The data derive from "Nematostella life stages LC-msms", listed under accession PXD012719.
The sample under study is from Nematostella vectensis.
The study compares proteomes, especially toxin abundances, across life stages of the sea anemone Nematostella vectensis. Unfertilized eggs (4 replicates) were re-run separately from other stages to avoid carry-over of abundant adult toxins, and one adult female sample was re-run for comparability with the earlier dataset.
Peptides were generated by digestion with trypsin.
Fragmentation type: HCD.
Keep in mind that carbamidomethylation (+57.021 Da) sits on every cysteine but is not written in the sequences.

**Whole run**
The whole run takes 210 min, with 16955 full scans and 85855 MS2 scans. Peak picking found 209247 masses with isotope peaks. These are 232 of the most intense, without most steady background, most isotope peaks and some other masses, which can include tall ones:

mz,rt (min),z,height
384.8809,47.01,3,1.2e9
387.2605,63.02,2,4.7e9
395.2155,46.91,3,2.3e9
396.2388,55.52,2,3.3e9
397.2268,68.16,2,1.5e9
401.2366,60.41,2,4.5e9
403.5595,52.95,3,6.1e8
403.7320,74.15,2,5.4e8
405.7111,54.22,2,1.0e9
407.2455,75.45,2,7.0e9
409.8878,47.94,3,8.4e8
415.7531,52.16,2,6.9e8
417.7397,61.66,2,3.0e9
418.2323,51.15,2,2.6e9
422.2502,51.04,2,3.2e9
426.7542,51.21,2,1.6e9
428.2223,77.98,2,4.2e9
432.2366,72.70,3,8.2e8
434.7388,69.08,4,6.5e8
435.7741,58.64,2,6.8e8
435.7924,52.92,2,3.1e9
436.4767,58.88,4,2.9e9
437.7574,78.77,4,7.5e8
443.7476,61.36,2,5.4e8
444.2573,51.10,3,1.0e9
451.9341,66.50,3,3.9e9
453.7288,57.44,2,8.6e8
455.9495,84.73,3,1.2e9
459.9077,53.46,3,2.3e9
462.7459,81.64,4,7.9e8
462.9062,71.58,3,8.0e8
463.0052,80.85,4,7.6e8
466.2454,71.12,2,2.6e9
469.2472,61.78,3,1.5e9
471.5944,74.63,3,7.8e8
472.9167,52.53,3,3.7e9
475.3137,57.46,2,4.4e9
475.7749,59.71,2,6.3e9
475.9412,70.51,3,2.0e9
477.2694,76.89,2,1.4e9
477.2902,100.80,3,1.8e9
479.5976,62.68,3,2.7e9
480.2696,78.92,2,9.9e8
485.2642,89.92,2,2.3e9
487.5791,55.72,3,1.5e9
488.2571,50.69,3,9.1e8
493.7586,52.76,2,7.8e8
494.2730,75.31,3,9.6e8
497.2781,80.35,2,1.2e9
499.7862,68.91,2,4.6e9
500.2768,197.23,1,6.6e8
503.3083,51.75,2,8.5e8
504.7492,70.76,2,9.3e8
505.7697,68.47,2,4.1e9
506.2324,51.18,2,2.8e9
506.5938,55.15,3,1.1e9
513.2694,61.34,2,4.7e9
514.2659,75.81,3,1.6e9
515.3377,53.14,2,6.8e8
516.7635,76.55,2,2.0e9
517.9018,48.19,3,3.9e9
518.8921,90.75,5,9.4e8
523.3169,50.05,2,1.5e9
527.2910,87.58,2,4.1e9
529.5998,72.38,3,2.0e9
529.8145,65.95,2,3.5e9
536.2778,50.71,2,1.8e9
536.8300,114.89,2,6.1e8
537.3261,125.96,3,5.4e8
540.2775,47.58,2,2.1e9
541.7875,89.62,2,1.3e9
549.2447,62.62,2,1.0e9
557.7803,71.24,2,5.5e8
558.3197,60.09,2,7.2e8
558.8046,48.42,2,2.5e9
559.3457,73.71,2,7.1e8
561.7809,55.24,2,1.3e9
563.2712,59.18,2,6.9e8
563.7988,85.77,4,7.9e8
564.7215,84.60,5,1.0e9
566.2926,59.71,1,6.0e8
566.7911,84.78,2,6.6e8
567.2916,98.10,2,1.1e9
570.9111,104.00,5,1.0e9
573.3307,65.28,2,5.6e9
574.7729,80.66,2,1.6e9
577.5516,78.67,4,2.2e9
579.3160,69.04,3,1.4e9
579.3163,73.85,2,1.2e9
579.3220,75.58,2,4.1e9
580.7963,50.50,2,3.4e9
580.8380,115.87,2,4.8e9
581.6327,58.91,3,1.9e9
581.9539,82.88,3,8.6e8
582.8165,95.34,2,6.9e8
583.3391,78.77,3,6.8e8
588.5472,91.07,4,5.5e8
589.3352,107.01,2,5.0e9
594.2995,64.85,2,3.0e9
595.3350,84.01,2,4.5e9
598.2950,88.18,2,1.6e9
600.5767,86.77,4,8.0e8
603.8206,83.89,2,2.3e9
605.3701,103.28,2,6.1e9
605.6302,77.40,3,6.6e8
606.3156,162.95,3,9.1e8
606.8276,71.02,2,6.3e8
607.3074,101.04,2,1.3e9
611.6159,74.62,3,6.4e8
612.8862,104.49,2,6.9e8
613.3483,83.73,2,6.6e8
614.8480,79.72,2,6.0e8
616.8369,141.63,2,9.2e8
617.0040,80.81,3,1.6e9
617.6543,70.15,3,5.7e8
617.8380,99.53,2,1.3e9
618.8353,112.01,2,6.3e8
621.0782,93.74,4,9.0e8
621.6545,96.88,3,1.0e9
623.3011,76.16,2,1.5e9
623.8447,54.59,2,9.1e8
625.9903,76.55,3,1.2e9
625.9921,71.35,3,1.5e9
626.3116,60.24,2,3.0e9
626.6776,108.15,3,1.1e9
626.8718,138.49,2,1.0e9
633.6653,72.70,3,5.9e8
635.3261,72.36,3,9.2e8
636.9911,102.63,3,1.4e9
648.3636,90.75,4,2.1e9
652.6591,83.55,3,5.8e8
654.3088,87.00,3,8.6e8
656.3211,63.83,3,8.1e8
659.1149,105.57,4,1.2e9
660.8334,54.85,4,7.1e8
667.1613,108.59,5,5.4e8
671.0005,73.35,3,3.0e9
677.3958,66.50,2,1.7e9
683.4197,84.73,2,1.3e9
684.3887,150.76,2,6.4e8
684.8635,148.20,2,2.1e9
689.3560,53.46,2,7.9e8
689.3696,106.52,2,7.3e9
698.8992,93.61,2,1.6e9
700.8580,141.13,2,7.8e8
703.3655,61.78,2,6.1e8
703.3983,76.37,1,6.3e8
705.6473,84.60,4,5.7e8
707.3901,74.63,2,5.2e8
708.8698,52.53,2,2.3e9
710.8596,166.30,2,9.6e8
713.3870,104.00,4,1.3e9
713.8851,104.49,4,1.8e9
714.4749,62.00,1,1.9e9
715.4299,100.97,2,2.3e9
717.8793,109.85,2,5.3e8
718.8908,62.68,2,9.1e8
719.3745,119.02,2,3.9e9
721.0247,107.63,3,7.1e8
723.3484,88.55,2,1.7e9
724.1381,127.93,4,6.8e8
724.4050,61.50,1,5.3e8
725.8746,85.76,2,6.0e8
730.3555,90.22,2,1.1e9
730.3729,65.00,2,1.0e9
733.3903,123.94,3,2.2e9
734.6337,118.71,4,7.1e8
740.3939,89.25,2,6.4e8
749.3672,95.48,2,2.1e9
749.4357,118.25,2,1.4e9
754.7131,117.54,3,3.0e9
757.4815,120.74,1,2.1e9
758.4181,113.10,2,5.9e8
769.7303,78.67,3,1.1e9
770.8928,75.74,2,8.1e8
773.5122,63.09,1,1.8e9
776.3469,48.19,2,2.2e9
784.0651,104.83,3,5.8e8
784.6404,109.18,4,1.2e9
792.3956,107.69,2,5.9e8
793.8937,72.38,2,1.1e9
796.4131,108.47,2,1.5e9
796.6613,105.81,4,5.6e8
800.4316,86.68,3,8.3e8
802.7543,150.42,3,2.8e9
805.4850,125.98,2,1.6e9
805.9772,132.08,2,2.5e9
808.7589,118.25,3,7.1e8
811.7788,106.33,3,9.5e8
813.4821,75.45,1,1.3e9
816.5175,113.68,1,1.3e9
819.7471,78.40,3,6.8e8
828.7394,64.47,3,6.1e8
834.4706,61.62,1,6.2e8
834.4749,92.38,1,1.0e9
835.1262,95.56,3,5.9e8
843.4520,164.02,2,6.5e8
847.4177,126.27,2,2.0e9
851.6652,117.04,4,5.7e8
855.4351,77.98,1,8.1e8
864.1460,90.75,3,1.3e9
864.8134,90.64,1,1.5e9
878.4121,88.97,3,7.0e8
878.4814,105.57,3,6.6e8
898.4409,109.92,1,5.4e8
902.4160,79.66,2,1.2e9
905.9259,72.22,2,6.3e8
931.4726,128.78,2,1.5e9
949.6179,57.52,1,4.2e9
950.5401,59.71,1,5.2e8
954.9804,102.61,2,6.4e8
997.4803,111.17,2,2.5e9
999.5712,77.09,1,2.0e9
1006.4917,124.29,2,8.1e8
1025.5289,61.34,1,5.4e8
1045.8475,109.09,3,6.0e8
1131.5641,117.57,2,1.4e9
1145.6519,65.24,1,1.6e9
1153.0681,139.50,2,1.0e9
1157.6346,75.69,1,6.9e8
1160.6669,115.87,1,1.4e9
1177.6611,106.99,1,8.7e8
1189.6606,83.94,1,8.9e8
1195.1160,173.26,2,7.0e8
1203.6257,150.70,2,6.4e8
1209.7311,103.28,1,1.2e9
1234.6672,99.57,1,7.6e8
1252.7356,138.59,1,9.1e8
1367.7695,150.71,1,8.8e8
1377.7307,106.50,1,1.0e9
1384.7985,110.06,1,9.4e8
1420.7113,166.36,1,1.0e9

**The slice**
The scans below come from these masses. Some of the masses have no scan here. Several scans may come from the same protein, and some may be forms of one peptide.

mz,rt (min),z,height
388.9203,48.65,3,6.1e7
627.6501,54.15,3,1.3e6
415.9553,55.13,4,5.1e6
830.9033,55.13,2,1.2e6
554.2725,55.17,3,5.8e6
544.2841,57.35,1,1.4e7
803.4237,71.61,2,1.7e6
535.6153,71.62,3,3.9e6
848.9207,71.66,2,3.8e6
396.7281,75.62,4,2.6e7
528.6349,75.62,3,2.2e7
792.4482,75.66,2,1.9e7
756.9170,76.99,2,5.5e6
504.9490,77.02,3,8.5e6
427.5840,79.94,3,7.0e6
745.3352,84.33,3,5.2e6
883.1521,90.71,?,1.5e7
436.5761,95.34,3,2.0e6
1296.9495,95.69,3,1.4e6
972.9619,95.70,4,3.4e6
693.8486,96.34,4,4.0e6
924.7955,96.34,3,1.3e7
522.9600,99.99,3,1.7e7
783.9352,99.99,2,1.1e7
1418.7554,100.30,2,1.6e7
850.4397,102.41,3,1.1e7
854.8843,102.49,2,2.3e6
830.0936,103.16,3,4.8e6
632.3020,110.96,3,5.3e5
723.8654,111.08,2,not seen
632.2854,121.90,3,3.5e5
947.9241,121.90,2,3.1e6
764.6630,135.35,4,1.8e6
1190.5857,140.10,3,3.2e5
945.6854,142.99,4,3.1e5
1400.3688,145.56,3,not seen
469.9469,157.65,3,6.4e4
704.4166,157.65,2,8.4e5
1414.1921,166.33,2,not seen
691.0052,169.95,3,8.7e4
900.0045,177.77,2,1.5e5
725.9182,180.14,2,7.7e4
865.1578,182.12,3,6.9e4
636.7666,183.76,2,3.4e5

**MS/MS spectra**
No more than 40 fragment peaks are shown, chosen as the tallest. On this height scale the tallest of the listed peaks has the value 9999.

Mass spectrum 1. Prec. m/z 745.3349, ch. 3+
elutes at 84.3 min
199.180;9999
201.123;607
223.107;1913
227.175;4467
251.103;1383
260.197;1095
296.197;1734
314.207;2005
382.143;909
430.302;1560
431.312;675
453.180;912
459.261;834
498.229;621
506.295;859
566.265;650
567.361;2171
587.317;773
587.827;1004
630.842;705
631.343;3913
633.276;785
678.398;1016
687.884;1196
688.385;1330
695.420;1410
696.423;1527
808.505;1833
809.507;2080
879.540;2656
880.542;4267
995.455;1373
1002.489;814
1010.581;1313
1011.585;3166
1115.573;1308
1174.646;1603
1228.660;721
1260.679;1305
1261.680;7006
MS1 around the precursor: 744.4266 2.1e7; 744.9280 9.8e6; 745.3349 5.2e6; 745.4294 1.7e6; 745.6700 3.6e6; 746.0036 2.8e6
Proposed peptides:
- HFGYQLYQSDPSGNYSGWK | 0.60
Source protein: Proteasome subunit alpha type-4 (NEMVEDRAFT_v1g148426, A7T700), if the peptide is right
Fragment ions: {"498.229": "y9(2+)", "633.276": "b5", "995.455": "y9"}
Further peaks fit a co-eluting peptide: IISYMAIQHGLIK, 2+, precursor 743.93. Ions: b2 227.175, y2 260.197, b3 314.207, y4 430.302, y5 567.361, y6 695.420, y7 808.505, y8 879.540, y9 1010.581, y11 1260.679

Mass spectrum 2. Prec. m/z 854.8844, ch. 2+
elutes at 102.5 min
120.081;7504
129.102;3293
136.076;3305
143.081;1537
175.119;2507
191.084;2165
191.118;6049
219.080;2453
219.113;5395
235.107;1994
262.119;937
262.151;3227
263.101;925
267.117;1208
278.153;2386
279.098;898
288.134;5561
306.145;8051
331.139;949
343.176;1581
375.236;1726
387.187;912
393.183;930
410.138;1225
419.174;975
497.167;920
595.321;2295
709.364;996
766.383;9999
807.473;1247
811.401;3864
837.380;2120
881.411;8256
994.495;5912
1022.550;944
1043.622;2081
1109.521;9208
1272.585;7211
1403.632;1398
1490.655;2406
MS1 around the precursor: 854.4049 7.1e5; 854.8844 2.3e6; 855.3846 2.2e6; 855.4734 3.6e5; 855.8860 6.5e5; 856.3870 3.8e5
Proposed peptides:
- AFSMYDLDGNGYISR | 0.99
Source protein: EF-hand domain-containing protein (NEMVEDRAFT_v1g86632, A7RMB5)
Fragment ions: {"120.081": "imm. F", "136.076": "imm. Y", "175.119": "y1", "191.084": "SM-CO internal", "191.118": "a2", "219.080": "SM internal", "219.113": "b2", "235.107": "FS internal", "262.151": "y2", "278.153": "a3", "279.098": "YD internal", "288.134": "b3-H2O", "306.145": "b3", "375.236": "y3", "410.138": "MYD internal", "419.174": "b4-H2O", "497.167": "SMYD internal", "595.321": "y5", "709.364": "y6", "766.383": "y7", "881.411": "y8", "994.495": "y9", "1109.521": "y10", "1272.585": "y11", "1403.632": "y12", "1490.655": "y13"}

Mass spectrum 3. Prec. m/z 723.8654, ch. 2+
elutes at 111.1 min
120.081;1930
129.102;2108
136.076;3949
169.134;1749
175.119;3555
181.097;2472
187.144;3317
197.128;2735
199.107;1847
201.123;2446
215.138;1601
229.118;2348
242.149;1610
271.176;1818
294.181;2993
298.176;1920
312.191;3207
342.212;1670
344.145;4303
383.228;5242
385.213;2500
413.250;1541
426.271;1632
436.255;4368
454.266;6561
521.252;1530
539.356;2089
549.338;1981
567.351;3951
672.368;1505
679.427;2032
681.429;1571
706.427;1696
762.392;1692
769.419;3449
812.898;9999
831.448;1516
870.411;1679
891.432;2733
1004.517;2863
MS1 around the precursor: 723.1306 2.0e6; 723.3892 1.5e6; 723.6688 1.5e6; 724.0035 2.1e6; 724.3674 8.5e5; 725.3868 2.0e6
Proposed peptides:
- VEDVLEQLTNMR | 0.99
Source protein: CDK5 regulatory subunit-associated protein 3 (NEMVEDRAFT_v1g165217, A7S1A2)
Fragment ions: {"175.119": "y1", "201.123": "a2", "229.118": "b2", "344.145": "b3", "521.252": "y4", "762.392": "y6", "891.432": "y7", "1004.517": "y8"}

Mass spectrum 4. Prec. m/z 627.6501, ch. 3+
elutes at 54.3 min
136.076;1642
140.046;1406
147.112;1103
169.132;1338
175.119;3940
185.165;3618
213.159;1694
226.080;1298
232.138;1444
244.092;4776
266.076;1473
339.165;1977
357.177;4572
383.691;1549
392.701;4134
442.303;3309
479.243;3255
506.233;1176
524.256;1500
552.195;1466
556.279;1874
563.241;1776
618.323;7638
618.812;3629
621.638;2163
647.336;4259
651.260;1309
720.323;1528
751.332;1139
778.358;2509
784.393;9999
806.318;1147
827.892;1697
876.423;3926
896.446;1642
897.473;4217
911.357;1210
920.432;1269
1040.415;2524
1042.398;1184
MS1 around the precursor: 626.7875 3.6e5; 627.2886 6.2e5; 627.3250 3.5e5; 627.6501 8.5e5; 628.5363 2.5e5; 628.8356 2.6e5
Proposed peptides:
- KPVTENGPHSIVDMAER via the M+1 peak | 0.90
Source protein: Uncharacterized protein (NEMVEDRAFT_v1g160405, A7RM62)
Fragment ions: {"175.119": "y1", "506.233": "y4", "524.256": "b10(2+)", "621.638": "parent-NH3(3+)", "720.323": "y6", "778.358": "y14(2+)", "827.892": "y15(2+)", "876.423": "y16(2+)", "920.432": "y8"}

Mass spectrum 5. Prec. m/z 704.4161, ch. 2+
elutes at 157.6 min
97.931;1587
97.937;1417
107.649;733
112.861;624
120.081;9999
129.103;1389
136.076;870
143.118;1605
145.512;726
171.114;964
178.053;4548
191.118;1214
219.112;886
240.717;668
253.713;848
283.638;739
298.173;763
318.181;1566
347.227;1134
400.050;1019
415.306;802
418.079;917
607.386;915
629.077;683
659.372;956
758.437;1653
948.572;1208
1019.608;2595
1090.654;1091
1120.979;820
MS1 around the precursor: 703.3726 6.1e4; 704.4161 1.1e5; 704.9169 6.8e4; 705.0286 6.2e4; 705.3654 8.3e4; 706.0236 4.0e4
Proposed peptides:
- GLFAADLLLFLSK | 0.99
Source protein: Biliverdin reductase catalytic domain-containing protein (NEMVEDRAFT_v1g220734, A7T143)
Fragment ions: {"120.081": "imm. F", "129.103": "y1-H2O", "143.118": "a2", "171.114": "b2", "191.118": "FA-CO internal", "219.112": "FA internal", "318.181": "b3", "347.227": "y3", "607.386": "y5", "948.572": "y8", "1019.608": "y9", "1090.654": "y10"}

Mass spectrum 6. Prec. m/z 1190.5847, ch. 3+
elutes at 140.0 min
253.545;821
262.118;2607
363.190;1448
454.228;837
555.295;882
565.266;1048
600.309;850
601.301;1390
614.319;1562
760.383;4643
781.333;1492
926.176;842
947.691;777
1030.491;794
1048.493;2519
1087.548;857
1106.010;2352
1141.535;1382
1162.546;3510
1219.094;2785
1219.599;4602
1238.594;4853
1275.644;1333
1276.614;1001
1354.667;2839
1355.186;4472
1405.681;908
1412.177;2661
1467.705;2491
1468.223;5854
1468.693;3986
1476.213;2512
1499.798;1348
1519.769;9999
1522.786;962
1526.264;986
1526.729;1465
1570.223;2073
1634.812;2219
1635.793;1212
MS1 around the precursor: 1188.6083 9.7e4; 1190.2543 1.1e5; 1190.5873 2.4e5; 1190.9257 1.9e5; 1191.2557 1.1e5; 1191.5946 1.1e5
Proposed peptides:
- GLFNSVQDGTLLIDCSTIDPALSKEISEMASEK via the M+1 peak | 0.85
Source protein: 3-hydroxyisobutyrate dehydrogenase (NEMVEDRAFT_v1g178116, A7RHX8)
Fragment ions: {"262.118": "FN internal", "363.190": "y3", "565.266": "y5", "600.309": "b6-H2O", "601.301": "b6-NH3", "760.383": "y14(2+)", "781.333": "y7", "1048.493": "y19(2+)", "1106.010": "y20(2+)", "1162.546": "y21(2+)", "1219.094": "y22(2+)", "1219.599": "y22(2+) iso1", "1238.594": "y11", "1275.644": "y23(2+)", "1354.667": "y25(2+)", "1405.681": "y13-NH3", "1412.177": "y26(2+)", "1467.705": "y27-NH3(2+)", "1476.213": "y27(2+)", "1519.769": "y14", "1634.812": "y15"}

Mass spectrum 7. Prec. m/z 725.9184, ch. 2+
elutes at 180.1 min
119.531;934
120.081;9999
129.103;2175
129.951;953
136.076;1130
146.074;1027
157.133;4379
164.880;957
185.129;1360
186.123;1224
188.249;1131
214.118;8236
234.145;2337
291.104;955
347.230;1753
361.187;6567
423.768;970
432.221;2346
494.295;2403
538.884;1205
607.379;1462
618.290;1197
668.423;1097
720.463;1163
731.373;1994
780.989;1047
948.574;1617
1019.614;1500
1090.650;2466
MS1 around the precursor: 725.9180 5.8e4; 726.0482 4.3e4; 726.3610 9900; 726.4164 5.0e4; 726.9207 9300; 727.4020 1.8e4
Relative to scan 5, the neutral mass is about 43.00 Da heavier. The peaks in common include scan 5's y3, y5, y8, y9 and y10. Shifted by that mass: that scan's b2 to 214.118, b3 to 361.187.
Proposed peptides:
- [Carbamyl]-GLFAADLLLFLSK | 0.90
Source protein: Biliverdin reductase catalytic domain-containing protein (NEMVEDRAFT_v1g220734, A7T143)
Fragment ions: {"120.081": "imm. F", "129.103": "y1-H2O", "186.123": "a2", "214.118": "b2", "234.145": "y2", "347.230": "y3", "361.187": "b3", "432.221": "b4", "494.295": "y4", "607.379": "y5", "618.290": "b6", "720.463": "y6", "731.373": "b7", "948.574": "y8", "1019.614": "y9", "1090.650": "y10"}

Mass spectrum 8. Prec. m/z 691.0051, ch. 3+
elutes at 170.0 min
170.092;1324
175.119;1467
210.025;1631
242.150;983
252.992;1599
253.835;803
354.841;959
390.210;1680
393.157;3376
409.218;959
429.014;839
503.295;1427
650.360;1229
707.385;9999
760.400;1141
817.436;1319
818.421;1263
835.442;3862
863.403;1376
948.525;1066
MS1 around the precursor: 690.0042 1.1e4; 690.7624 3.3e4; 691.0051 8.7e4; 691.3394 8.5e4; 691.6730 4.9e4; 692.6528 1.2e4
Proposed peptides:
- NMFIDELMELQGFLSQR | 0.99
Source protein: CDK5 regulatory subunit-associated protein 3 (NEMVEDRAFT_v1g165217, A7S1A2)
Fragment ions: {"175.119": "y1", "242.150": "LQ internal", "390.210": "y3", "393.157": "b3", "409.218": "y7-H2O(2+)", "503.295": "y4", "650.360": "y5", "707.385": "y6", "817.436": "y7-H2O", "818.421": "y7-NH3", "835.442": "y7", "863.403": "b7", "948.525": "y8"}

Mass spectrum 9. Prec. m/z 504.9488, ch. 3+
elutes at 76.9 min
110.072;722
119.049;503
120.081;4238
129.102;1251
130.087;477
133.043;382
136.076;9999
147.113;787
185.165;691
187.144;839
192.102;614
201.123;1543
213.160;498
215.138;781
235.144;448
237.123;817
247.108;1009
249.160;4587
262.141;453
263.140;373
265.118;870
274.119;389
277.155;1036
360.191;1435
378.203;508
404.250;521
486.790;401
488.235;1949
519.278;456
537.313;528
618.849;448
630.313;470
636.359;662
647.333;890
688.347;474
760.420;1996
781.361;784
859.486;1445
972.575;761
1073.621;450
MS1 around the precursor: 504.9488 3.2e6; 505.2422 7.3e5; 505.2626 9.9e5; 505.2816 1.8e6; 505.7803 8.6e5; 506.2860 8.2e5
Proposed peptides:
- YLYTLVIQDKEK | 0.99
Source protein: Large ribosomal subunit protein eL38 (NEMVEDRAFT_v1g226298, A7RKV4)
Fragment ions: {"129.102": "y1-H2O", "130.087": "y1-NH3", "136.076": "imm. Y", "147.113": "y1", "185.165": "LV-CO internal", "187.144": "TL-CO internal", "213.160": "LV internal", "215.138": "TL internal", "237.123": "YT-CO internal", "247.108": "YT-H2O internal", "249.160": "a2", "265.118": "YT internal", "277.155": "b2", "360.191": "LYT-H2O internal", "378.203": "LYT internal", "404.250": "y3", "486.790": "y8(2+)", "519.278": "y4", "537.313": "y9(2+)", "618.849": "y10(2+)", "630.313": "y5-NH3", "647.333": "y5", "760.420": "y6", "859.486": "y7", "972.575": "y8", "1073.621": "y9"}

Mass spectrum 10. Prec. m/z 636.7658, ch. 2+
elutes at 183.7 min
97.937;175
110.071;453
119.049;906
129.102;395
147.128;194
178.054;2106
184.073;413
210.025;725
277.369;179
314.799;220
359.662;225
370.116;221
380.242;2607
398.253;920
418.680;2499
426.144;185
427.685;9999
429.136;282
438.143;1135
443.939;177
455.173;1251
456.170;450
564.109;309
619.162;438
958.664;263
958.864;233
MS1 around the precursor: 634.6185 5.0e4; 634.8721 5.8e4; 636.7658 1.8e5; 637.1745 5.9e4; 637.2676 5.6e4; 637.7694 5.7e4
Proposed peptides: no peptide assigned

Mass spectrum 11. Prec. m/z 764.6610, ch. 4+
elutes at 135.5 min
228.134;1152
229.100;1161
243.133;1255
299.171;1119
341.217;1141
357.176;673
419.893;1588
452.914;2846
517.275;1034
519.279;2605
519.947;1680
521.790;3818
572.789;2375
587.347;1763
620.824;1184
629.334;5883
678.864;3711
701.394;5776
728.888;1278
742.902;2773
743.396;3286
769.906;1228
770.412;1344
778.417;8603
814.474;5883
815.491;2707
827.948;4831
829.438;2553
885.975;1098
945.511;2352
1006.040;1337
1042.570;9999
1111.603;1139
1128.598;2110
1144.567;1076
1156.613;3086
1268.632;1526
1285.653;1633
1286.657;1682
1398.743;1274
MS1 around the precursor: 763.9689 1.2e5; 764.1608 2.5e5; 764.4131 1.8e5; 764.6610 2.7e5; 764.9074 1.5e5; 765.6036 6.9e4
Proposed peptides:
- RTGKPEEFAQLVQAVIENPMINGEIIR via the M+3 peak | 0.99
Source protein: Uncharacterized protein (NEMVEDRAFT_v1g163219, A7RVM1)
Fragment ions: {"228.134": "VQ internal", "229.100": "PM internal", "243.133": "IE internal", "299.171": "VQA internal", "341.217": "QLV internal", "357.176": "IEN internal", "419.893": "b11(3+)", "452.914": "b12(3+)", "519.279": "b14(3+)", "521.790": "y9(2+)", "572.789": "b10(2+)", "587.347": "y5", "620.824": "b11-NH3(2+)", "629.334": "b11(2+)", "678.864": "b12(2+)", "701.394": "y6", "742.902": "b13(2+)", "769.906": "b14-NH3(2+)", "770.412": "b14-NH3(2+) iso1", "778.417": "b14(2+)", "814.474": "y7", "827.948": "b15(2+)", "945.511": "y8", "1006.040": "b18(2+)", "1042.570": "y9", "1144.567": "b10", "1156.613": "y10", "1268.632": "y11-NH3", "1285.653": "y11", "1286.657": "y11 iso1", "1398.743": "y12"}

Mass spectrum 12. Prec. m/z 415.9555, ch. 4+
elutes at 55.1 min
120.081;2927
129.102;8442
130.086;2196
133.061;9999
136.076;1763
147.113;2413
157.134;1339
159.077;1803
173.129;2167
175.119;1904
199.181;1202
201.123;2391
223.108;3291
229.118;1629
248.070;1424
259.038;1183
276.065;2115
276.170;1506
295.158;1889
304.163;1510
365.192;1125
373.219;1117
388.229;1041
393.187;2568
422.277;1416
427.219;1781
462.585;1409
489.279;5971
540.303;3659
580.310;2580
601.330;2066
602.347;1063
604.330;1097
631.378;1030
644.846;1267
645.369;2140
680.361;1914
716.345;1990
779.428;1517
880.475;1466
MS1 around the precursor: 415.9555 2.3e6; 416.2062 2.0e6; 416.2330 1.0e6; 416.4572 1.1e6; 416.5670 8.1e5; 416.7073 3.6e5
Proposed peptides:
- DCPTGHLTVEEFKK | 0.99
Source protein: EF-hand domain-containing protein (NEMVEDRAFT_v1g86632, A7RMB5)
Fragment ions: {"120.081": "imm. F", "129.102": "y1-H2O", "130.086": "y1-NH3", "147.113": "y1", "248.070": "a2", "276.065": "b2", "393.187": "PTGH internal", "422.277": "y3", "462.585": "y12(3+)", "644.846": "y11(2+)", "680.361": "y5", "779.428": "y6", "880.475": "y7"}

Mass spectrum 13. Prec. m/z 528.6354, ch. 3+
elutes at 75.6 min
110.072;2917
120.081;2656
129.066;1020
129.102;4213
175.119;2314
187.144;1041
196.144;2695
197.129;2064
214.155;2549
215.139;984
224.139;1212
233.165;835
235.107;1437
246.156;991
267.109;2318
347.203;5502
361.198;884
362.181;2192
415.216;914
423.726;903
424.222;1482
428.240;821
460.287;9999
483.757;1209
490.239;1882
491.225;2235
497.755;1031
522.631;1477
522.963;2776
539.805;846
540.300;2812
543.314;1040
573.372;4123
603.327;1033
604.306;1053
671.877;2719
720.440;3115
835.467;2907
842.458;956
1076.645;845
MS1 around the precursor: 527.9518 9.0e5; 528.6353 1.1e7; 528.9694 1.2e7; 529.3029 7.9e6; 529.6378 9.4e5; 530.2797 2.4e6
Proposed peptides:
- QIHEIKDFLITAR | 0.99
Source protein: Large ribosomal subunit protein eL38 (NEMVEDRAFT_v1g226298, A7RKV4)
Fragment ions: {"110.072": "imm. H", "120.081": "imm. F", "175.119": "y1", "187.144": "IT-CO internal", "197.129": "IT-H2O internal", "214.155": "a2", "215.139": "IT internal", "224.139": "b2-H2O", "246.156": "y2", "267.109": "HE internal", "347.203": "y3", "361.198": "b3-H2O", "362.181": "b3-NH3", "423.726": "b7-H2O(2+)", "424.222": "b7-NH3(2+)", "460.287": "y4", "490.239": "b4-H2O", "491.225": "b4-NH3", "497.755": "b8-NH3(2+)", "522.631": "parent-H2O(3+)", "522.963": "parent-NH3(3+)", "573.372": "y5", "603.327": "b5-H2O", "604.306": "b5-NH3", "671.877": "y11(2+)", "720.440": "y6", "835.467": "y7", "1076.645": "y9"}

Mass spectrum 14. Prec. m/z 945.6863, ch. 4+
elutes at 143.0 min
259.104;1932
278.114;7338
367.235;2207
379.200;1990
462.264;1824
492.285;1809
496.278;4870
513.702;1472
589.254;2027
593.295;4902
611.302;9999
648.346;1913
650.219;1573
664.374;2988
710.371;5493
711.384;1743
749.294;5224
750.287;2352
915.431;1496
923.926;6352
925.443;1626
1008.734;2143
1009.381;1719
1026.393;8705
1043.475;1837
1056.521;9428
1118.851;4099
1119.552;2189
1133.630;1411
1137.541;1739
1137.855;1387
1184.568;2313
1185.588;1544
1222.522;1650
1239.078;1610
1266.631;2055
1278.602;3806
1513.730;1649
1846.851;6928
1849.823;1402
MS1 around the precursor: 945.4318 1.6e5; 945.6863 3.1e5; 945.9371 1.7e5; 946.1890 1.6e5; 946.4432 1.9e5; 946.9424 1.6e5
Proposed peptides:
- CWSSEVYNPVPGVLEDVPSSNNYQGGFMTALMTK via the M+2 peak | 0.90
Source protein: 3-hydroxyisobutyrate dehydrogenase (NEMVEDRAFT_v1g178116, A7RHX8)
Fragment ions: {"278.114": "YN internal", "367.235": "PGVL internal", "379.200": "y3", "492.285": "y4", "496.278": "PGVLE internal", "611.302": "PGVLED internal", "650.219": "b5", "664.374": "y6", "749.294": "b6", "915.431": "y17-NH3(2+)", "923.926": "y17(2+)", "925.443": "y8-NH3", "1009.381": "b8-NH3", "1026.393": "b8", "1056.521": "y10", "1184.568": "y11", "1222.522": "b10", "1278.602": "y24(2+)", "1846.851": "y17"}

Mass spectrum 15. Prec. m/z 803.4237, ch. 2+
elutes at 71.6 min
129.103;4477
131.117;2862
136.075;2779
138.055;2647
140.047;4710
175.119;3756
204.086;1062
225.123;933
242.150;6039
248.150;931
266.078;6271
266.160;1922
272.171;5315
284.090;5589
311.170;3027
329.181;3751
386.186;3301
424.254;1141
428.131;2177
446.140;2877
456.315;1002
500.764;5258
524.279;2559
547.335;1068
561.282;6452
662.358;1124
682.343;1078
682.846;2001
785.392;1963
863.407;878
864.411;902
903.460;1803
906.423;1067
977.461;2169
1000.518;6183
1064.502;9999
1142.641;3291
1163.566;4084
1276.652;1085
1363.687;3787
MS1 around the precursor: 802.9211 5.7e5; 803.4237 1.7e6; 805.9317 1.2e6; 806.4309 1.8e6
Proposed peptides:
- LQSLVSAEDDKMLR via the M+1 peak | 0.99
Source protein: UCH37-like C-terminal domain-containing protein (NEMVEDRAFT_v1g244748, A7SEQ2)
Fragment ions: {"175.119": "y1", "225.123": "b2-NH3", "242.150": "b2", "311.170": "b3-H2O", "329.181": "b3", "424.254": "b4-H2O", "547.335": "y4", "662.358": "y5", "682.343": "y12(2+)", "682.846": "y12(2+) iso1", "906.423": "y7", "977.461": "y8", "1064.502": "y9", "1163.566": "y10", "1276.652": "y11", "1363.687": "y12"}

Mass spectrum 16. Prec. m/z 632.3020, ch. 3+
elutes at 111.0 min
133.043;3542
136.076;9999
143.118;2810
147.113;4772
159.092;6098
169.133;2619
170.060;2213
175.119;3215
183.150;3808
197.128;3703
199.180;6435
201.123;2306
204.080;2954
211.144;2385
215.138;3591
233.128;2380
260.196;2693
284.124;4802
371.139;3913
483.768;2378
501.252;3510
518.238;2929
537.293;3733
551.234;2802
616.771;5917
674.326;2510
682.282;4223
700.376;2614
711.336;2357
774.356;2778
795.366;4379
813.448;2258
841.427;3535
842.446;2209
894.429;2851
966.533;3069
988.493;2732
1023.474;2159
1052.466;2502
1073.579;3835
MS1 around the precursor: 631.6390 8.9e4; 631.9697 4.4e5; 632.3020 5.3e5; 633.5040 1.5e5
Proposed peptides:
- RSQCVPLFMFAYSMR via the M+2 peak | 0.40
Source protein: Probable methylthioribulose-1-phosphate dehydratase (v1g197093, A7RH72), if the peptide is right
Fragment ions: {"133.043": "imm. C(cam)", "136.076": "imm. Y", "175.119": "y1", "711.336": "b6-NH3", "774.356": "y6", "841.427": "b7", "988.493": "b8", "1052.466": "y8"}

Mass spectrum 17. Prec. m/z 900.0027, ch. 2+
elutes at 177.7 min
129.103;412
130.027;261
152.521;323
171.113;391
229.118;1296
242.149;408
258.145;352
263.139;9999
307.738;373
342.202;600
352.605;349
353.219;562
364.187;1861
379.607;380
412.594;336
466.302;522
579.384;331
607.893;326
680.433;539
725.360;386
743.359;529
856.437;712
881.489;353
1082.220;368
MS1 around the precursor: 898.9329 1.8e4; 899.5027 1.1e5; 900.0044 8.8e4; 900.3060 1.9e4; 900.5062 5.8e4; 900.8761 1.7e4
Proposed peptides: no confident match

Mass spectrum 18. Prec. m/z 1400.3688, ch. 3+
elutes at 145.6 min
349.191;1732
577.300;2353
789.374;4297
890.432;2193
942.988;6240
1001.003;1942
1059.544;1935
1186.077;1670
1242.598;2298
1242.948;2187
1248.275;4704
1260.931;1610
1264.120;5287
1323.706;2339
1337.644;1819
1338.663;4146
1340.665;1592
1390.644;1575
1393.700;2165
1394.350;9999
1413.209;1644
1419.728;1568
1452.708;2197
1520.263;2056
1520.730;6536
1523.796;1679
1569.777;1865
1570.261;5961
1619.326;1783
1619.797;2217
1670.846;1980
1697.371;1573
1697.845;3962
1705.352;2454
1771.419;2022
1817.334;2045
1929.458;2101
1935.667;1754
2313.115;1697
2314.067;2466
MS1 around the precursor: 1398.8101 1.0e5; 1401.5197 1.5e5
Proposed peptides:
- NLLDQGYGVVVHDIFPESVDDLRQLGAGVAETPDEVAMK via the M+2 peak | 0.85
- NLLDQGYGVVVHDIFPESVDDLRQ[Deamidated]LGAGVAETPDEVAMK via the M+1 peak | 0.05
A deamidated peptide is hard to tell from a heavier isotope of the unmodified one.
Source protein: 3-hydroxyisobutyrate dehydrogenase (NEMVEDRAFT_v1g178116, A7RHX8)
Fragment ions for the leading candidate: {"349.191": "y3", "577.300": "y5", "789.374": "y7", "890.432": "y8", "942.988": "y18(2+)", "1059.544": "b10", "1264.120": "y24(2+)", "1337.644": "y25(2+)", "1393.700": "parent-H2O(3+)", "1520.263": "y28(2+)", "1523.796": "b14", "1569.777": "y29(2+)", "1619.326": "y30(2+)", "1670.846": "b15", "1697.371": "y32(2+)", "2313.115": "b21"}

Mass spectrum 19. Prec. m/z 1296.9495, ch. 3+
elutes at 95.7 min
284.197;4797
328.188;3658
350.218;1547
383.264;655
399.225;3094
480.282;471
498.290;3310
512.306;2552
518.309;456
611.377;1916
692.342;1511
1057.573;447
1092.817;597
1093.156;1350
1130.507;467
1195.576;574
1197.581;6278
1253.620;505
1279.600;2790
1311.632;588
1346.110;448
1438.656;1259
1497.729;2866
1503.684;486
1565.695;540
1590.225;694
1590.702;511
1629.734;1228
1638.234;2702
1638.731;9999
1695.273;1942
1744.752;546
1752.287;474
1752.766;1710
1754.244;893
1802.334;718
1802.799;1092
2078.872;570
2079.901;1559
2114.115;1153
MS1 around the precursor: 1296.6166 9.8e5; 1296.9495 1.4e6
Proposed peptides:
- AVIVDLPSSEGQN[Deamidated]TAQEFGSHCTFIPGHVDSESEIK via the M+2 peak | 0.75
- AVIVDLPSSEGQNTAQ[Deamidated]EFGSHCTFIPGHVDSESEIK via the M+2 peak | 0.05
Source protein: Uncharacterized protein (NEMVEDRAFT_v1g163219, A7RVM1)
Fragment ions for the leading candidate: {"284.197": "b3", "328.188": "IVD internal", "383.264": "b4", "480.282": "b5-H2O", "498.290": "b5", "611.377": "b6", "692.342": "y6", "1197.581": "y11", "1279.600": "y23-H2O(2+)", "1311.632": "b13", "1346.110": "y24(2+)", "1438.656": "y26(2+)", "1590.225": "y29(2+)", "1629.734": "y30-H2O(2+)", "1638.731": "y30(2+)", "1695.273": "y31(2+)", "1752.766": "y32(2+)", "1802.334": "y33(2+)"}

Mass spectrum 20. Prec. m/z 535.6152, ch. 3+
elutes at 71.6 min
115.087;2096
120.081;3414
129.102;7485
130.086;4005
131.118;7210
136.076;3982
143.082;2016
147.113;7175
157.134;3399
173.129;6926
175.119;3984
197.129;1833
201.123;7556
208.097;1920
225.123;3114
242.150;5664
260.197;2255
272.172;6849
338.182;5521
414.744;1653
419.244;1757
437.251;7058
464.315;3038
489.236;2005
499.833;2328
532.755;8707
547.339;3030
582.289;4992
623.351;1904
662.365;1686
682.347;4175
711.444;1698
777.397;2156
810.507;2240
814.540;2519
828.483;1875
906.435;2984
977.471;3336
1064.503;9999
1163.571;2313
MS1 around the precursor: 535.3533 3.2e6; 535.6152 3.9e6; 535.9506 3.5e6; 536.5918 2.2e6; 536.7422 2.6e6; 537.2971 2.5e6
Proposed peptides:
- LQSLVSAEDDKMLR | 0.99
Source protein: UCH37-like C-terminal domain-containing protein (NEMVEDRAFT_v1g244748, A7SEQ2)
Fragment ions: {"175.119": "y1", "225.123": "b2-NH3", "242.150": "b2", "419.244": "y3", "489.236": "y8(2+)", "532.755": "y9(2+)", "547.339": "y4", "582.289": "y10(2+)", "662.365": "y5", "682.347": "y12(2+)", "777.397": "y6", "906.435": "y7", "977.471": "y8", "1064.503": "y9", "1163.571": "y10"}

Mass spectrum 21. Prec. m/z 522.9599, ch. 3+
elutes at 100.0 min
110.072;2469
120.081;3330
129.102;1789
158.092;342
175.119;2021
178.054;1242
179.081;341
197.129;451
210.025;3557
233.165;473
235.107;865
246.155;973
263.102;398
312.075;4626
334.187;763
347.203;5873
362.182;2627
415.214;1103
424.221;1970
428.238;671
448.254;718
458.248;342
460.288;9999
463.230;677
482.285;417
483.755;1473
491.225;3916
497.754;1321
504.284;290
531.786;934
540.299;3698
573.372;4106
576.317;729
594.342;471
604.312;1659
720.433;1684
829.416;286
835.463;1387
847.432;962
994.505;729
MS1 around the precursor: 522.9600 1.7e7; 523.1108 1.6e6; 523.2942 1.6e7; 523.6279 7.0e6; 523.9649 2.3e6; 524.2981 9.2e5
Against scan 13, the neutral mass is about 17.03 Da lighter. Recurring here: that scan's y1, y2, y3, y4, y5, y6 and y7.
Proposed peptides:
- [Gln->pyro-Glu]-QIHEIKDFLITAR | 0.99
Source protein: Large ribosomal subunit protein eL38 (NEMVEDRAFT_v1g226298, A7RKV4)
Fragment ions: {"110.072": "imm. H", "120.081": "imm. F", "158.092": "y1-NH3", "175.119": "y1", "197.129": "a2", "235.107": "DF-CO internal", "246.155": "y2", "263.102": "DF internal", "334.187": "a3", "347.203": "y3", "362.182": "b3", "415.214": "b7-H2O(2+)", "424.221": "b7(2+)", "448.254": "y11(3+)", "460.288": "y4", "463.230": "a4", "482.285": "y8(2+)", "491.225": "b4", "497.754": "b8(2+)", "504.284": "IKDF internal", "573.372": "y5", "576.317": "a5", "594.342": "y10-H2O(2+)", "604.312": "b5", "720.433": "y6", "829.416": "b7-H2O", "835.463": "y7", "847.432": "b7", "994.505": "b8"}

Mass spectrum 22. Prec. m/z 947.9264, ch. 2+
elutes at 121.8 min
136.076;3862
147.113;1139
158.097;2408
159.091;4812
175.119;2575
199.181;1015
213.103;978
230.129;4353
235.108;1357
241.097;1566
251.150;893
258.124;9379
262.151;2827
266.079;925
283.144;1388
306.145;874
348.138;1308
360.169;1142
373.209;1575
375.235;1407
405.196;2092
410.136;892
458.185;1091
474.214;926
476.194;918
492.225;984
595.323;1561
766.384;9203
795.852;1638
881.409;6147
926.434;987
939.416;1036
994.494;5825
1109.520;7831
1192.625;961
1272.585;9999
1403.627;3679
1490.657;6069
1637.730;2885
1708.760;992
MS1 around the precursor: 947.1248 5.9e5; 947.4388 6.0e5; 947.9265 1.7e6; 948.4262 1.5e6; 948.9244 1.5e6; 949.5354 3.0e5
Against scan 2, this peptide measures about 186.08 Da heavier. The peaks in common include scan 2's y5, y7, y8, y9, y10, y11, y12 and y13. Shifted by that mass: scan 2's b2 to 405.196 (b3 here), b3 to 492.225 (b4 here).
Proposed peptides:
- WAFSMYDLDGNGYISR | 0.99
Source protein: EF-hand domain-containing protein (NEMVEDRAFT_v1g86632, A7RMB5)
Fragment ions: {"136.076": "imm. Y", "159.091": "imm. W", "175.119": "y1", "230.129": "a2", "235.108": "FS internal", "258.124": "b2", "262.151": "y2", "306.145": "AFS internal", "375.235": "y3", "405.196": "b3", "410.136": "MYD internal", "474.214": "b4-H2O", "492.225": "b4", "595.323": "y5", "766.384": "y7", "881.409": "y8", "939.416": "parent-NH3(2+)", "994.494": "y9", "1109.520": "y10", "1272.585": "y11", "1403.627": "y12", "1490.657": "y13", "1637.730": "y14", "1708.760": "y15"}

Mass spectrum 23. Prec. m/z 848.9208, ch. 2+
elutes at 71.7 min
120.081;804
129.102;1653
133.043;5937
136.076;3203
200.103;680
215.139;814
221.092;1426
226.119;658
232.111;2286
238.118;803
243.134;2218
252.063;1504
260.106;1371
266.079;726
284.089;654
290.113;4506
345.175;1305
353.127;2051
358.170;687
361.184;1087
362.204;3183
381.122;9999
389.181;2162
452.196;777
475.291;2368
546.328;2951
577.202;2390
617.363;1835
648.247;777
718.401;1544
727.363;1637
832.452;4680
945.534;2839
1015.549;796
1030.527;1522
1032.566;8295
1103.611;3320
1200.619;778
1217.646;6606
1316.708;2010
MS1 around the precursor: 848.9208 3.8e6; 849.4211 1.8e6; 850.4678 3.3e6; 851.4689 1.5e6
Proposed peptides:
- YGCVNASINTAALNTK | 0.99
Source protein: Uncharacterized protein (NEMVEDRAFT_v1g163219, A7RVM1)
Fragment ions: {"129.102": "y1-H2O", "133.043": "imm. C(cam)", "136.076": "imm. Y", "221.092": "b2", "232.111": "CV-CO internal", "260.106": "CV internal", "345.175": "y3-NH3", "353.127": "a3", "358.170": "NTAA internal", "362.204": "y3", "381.122": "b3", "475.291": "y4", "546.328": "y5", "577.202": "b5-NH3", "617.363": "y6", "648.247": "b6-NH3", "718.401": "y7", "832.452": "y8", "945.534": "y9", "1015.549": "y10-NH3", "1032.566": "y10", "1103.611": "y11", "1200.619": "y12-NH3", "1217.646": "y12", "1316.708": "y13"}

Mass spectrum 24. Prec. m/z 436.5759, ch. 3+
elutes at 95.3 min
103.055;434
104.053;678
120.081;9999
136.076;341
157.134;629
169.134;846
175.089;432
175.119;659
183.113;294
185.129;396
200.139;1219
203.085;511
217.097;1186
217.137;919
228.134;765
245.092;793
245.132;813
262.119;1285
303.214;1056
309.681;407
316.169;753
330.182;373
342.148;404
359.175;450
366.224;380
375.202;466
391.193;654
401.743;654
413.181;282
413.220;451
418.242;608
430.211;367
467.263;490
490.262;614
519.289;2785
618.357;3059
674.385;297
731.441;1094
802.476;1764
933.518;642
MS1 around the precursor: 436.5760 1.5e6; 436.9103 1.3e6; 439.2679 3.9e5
Proposed peptides:
- FNLMAIVTDRK | 0.99
Source protein: UCH37-like C-terminal domain-containing protein (NEMVEDRAFT_v1g244748, A7SEQ2)
Fragment ions: {"104.053": "imm. M", "120.081": "imm. F", "157.134": "AI-CO internal", "175.089": "MA-CO internal", "185.129": "AI internal", "200.139": "NL-CO internal", "203.085": "MA internal", "217.137": "LM-CO internal", "228.134": "NL internal", "245.092": "b2-NH3", "245.132": "LM internal", "262.119": "b2", "303.214": "y2", "309.681": "y5(2+)", "316.169": "LMA internal", "359.175": "NLM internal", "366.224": "y6(2+)", "375.202": "b3", "401.743": "y7(2+)", "418.242": "y3", "430.211": "NLMA internal", "467.263": "y8(2+)", "519.289": "y4", "618.357": "y5", "731.441": "y6", "802.476": "y7", "933.518": "y8"}

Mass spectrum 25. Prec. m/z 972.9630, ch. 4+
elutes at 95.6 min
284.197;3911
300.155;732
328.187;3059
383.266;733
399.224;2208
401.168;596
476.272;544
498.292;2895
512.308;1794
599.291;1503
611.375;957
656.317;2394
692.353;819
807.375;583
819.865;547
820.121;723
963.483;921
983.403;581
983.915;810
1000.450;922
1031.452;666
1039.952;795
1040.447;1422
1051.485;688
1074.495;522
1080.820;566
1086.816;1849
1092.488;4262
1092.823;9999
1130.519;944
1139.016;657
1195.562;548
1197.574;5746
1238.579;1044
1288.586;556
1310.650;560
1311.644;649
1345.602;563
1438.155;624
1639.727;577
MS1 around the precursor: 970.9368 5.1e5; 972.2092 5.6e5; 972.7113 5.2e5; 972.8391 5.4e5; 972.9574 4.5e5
Proposed peptides:
- AVIVDLPSSEGQNTAQEFGSHCTFIPGHVDSESEIK via the M+3 peak | 0.75
- AVIVDLPSSEGQN[Deamidated]TAQEFGSHCTFIPGHVDSESEIK via the M+2 peak | 0.10
A deamidated peptide is hard to tell from a heavier isotope of the unmodified one.
Source protein: Uncharacterized protein (NEMVEDRAFT_v1g163219, A7RVM1)
Fragment ions for the leading candidate: {"284.197": "b3", "328.187": "IVD internal", "383.266": "b4", "401.168": "PSSE internal", "476.272": "y4", "498.292": "b5", "599.291": "y11(2+)", "611.375": "b6", "692.353": "y6", "807.375": "y7", "1000.450": "y18(2+)", "1092.488": "y30(3+)", "1092.823": "y30(3+) iso1", "1197.574": "y11", "1288.586": "b24(2+)", "1310.650": "b13", "1311.644": "b13 iso1", "1345.602": "y24(2+)", "1438.155": "y26(2+)"}

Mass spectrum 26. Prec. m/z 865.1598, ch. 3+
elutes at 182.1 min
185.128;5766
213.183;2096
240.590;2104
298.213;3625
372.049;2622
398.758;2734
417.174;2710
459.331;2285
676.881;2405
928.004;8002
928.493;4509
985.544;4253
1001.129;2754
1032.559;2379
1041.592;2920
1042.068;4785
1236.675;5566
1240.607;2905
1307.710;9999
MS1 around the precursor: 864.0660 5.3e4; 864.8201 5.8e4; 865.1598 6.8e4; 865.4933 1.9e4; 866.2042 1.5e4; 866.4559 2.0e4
Proposed peptides: none found

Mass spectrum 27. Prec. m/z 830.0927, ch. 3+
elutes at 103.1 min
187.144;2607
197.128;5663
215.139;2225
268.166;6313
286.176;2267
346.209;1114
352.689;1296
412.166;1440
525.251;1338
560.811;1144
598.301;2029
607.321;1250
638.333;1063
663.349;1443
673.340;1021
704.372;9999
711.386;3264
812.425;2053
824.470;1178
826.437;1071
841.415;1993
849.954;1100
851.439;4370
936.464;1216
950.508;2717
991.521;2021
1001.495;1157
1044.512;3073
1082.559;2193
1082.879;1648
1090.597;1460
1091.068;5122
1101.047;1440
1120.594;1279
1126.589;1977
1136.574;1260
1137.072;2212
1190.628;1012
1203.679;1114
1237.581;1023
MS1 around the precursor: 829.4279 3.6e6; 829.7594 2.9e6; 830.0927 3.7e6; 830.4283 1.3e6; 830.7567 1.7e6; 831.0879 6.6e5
Proposed peptides: unknown

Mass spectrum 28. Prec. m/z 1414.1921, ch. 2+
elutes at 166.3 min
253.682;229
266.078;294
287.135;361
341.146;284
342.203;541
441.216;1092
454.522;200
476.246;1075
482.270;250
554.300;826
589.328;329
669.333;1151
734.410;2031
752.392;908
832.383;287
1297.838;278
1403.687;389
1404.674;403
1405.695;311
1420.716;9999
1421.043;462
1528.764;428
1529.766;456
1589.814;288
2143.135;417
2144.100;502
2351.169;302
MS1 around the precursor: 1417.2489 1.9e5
Proposed peptides: not identified

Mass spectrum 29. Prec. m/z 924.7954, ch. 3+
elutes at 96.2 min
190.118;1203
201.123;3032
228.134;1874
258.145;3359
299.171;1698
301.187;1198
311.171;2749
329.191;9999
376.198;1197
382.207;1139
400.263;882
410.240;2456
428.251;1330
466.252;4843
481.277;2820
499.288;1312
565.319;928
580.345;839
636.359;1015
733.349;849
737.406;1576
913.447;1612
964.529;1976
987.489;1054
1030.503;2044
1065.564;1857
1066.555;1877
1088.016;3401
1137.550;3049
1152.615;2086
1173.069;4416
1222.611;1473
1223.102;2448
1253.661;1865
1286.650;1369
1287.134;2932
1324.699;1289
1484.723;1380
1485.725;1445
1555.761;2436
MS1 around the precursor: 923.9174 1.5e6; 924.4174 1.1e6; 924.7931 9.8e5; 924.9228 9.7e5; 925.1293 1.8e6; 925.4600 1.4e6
Proposed peptides:
- TVGAVAVDSFGNVACATSTGGLTAVHPGR | 0.99
Source protein: Uncharacterized protein (NEMVEDRAFT_v1g160405, A7RM62)
Fragment ions: {"201.123": "b2", "228.134": "VGA internal", "258.145": "b3", "299.171": "GAVA internal", "311.171": "b4-H2O", "329.191": "y3", "410.240": "b5-H2O", "428.251": "b5", "466.252": "y4", "481.277": "b6-H2O", "499.288": "b6", "565.319": "y5", "580.345": "b7-H2O", "636.359": "y6", "737.406": "y7", "913.447": "y19(2+)", "964.529": "y10", "1030.503": "y21(2+)", "1088.016": "y22(2+)", "1137.550": "y23(2+)", "1152.615": "y12", "1173.069": "y24(2+)", "1253.661": "y13", "1324.699": "y14", "1484.723": "y15", "1485.725": "y15 iso1", "1555.761": "y16"}

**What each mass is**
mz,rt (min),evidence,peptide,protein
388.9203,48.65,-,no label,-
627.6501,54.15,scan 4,KPVTENGPHSIVDMAER via the M+1 peak,Uncharacterized protein (A7RM62)
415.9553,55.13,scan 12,DCPTGHLTVEEFKK,EF-hand domain-containing protein (A7RMB5)
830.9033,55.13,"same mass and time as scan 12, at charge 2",DCPTGHLTVEEFKK,EF-hand domain-containing protein (A7RMB5)
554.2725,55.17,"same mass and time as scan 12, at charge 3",DCPTGHLTVEEFKK,EF-hand domain-containing protein (A7RMB5)
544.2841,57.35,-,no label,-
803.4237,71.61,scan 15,LQSLVSAEDDKMLR via the M+1 peak,UCH37-like C-terminal domain-containing protein (A7SEQ2)
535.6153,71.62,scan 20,LQSLVSAEDDKMLR,UCH37-like C-terminal domain-containing protein (A7SEQ2)
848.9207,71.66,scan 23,YGCVNASINTAALNTK,Uncharacterized protein (A7RVM1)
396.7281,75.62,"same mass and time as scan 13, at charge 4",QIHEIKDFLITAR,Large ribosomal subunit protein eL38 (A7RKV4)
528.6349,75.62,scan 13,QIHEIKDFLITAR,Large ribosomal subunit protein eL38 (A7RKV4)
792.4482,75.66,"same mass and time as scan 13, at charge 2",QIHEIKDFLITAR,Large ribosomal subunit protein eL38 (A7RKV4)
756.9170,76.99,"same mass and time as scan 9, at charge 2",YLYTLVIQDKEK,Large ribosomal subunit protein eL38 (A7RKV4)
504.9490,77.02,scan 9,YLYTLVIQDKEK,Large ribosomal subunit protein eL38 (A7RKV4)
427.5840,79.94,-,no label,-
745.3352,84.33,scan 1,HFGYQLYQSDPSGNYSGWK (uncertain),"Proteasome subunit alpha type-4 (A7T700), if the peptide is right"
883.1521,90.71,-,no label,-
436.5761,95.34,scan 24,FNLMAIVTDRK,UCH37-like C-terminal domain-containing protein (A7SEQ2)
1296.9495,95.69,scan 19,AVIVDLPSSEGQN[Deamidated]TAQEFGSHCTFIPGHVDSESEIK via the M+2 peak (uncertain),Uncharacterized protein (A7RVM1)
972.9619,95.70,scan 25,AVIVDLPSSEGQNTAQEFGSHCTFIPGHVDSESEIK via the M+3 peak (uncertain),Uncharacterized protein (A7RVM1)
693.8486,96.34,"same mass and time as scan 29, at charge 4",TVGAVAVDSFGNVACATSTGGLTAVHPGR,Uncharacterized protein (A7RM62)
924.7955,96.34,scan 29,TVGAVAVDSFGNVACATSTGGLTAVHPGR,Uncharacterized protein (A7RM62)
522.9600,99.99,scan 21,[Gln->pyro-Glu]-QIHEIKDFLITAR,Large ribosomal subunit protein eL38 (A7RKV4)
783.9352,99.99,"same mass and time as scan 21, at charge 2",[Gln->pyro-Glu]-QIHEIKDFLITAR,Large ribosomal subunit protein eL38 (A7RKV4)
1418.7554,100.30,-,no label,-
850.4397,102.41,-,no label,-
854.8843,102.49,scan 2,AFSMYDLDGNGYISR,EF-hand domain-containing protein (A7RMB5)
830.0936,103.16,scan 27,no label,-
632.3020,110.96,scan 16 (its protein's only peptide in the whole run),RSQCVPLFMFAYSMR via the M+2 peak (only a guess),"v1g197093, if the peptide is right (rests on one peptide)"
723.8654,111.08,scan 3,VEDVLEQLTNMR,CDK5 regulatory subunit-associated protein 3 (A7S1A2)
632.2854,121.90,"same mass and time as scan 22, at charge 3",WAFSMYDLDGNGYISR,EF-hand domain-containing protein (A7RMB5)
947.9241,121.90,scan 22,WAFSMYDLDGNGYISR,EF-hand domain-containing protein (A7RMB5)
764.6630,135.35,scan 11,RTGKPEEFAQLVQAVIENPMINGEIIR via the M+3 peak,Uncharacterized protein (A7RVM1)
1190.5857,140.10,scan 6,GLFNSVQDGTLLIDCSTIDPALSKEISEMASEK via the M+1 peak,3-hydroxyisobutyrate dehydrogenase (A7RHX8)
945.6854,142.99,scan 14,CWSSEVYNPVPGVLEDVPSSNNYQGGFMTALMTK via the M+2 peak,3-hydroxyisobutyrate dehydrogenase (A7RHX8)
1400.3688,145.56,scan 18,NLLDQGYGVVVHDIFPESVDDLRQLGAGVAETPDEVAMK via the M+2 peak,3-hydroxyisobutyrate dehydrogenase (A7RHX8)
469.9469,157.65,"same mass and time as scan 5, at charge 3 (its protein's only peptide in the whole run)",GLFAADLLLFLSK,Biliverdin reductase catalytic domain-containing protein (A7T143) (rests on one peptide)
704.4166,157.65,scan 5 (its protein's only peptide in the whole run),GLFAADLLLFLSK,Biliverdin reductase catalytic domain-containing protein (A7T143) (rests on one peptide)
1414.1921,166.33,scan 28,no label,-
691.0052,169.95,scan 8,NMFIDELMELQGFLSQR,CDK5 regulatory subunit-associated protein 3 (A7S1A2)
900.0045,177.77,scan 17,no label,-
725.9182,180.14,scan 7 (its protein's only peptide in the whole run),[Carbamyl]-GLFAADLLLFLSK,Biliverdin reductase catalytic domain-containing protein (A7T143) (rests on one peptide)
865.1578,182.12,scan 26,no label,-
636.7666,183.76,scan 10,no label,-

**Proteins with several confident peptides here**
- Scans 2, 12 and 22: 3 peptides of EF-hand domain-containing protein (NEMVEDRAFT_v1g86632, A7RMB5). These scans cover residues 37-50 and 103-118 of its 190 residues.
- Scans 3 and 8: 2 peptides of CDK5 regulatory subunit-associated protein 3 (NEMVEDRAFT_v1g165217, A7S1A2). These scans cover residues 387-403 and 441-452 of its 544 residues.
- Scans 4 and 29: 2 peptides of Uncharacterized protein (NEMVEDRAFT_v1g160405, A7RM62). These scans cover residues 183-211 and 322-338 of its 380 residues.
- Scans 6, 14 and 18: 3 peptides of 3-hydroxyisobutyrate dehydrogenase (NEMVEDRAFT_v1g178116, A7RHX8). These scans cover residues 50-88, 111-143 and 244-277 of its 327 residues.
- Scans 9, 13 and 21: 2 peptides of Large ribosomal subunit protein eL38 (NEMVEDRAFT_v1g226298, A7RKV4). These scans cover residues 4-16 and 41-52 of its 70 residues.
- Scans 11, 19, 23 and 25: 3 peptides of Uncharacterized protein (NEMVEDRAFT_v1g163219, A7RVM1). These scans cover residues 32-67, 77-92 and 221-247 of its 254 residues.
- Scans 15, 20 and 24: 2 peptides of UCH37-like C-terminal domain-containing protein (NEMVEDRAFT_v1g244748, A7SEQ2). These scans cover residues 11-21 and 83-96 of its 145 residues.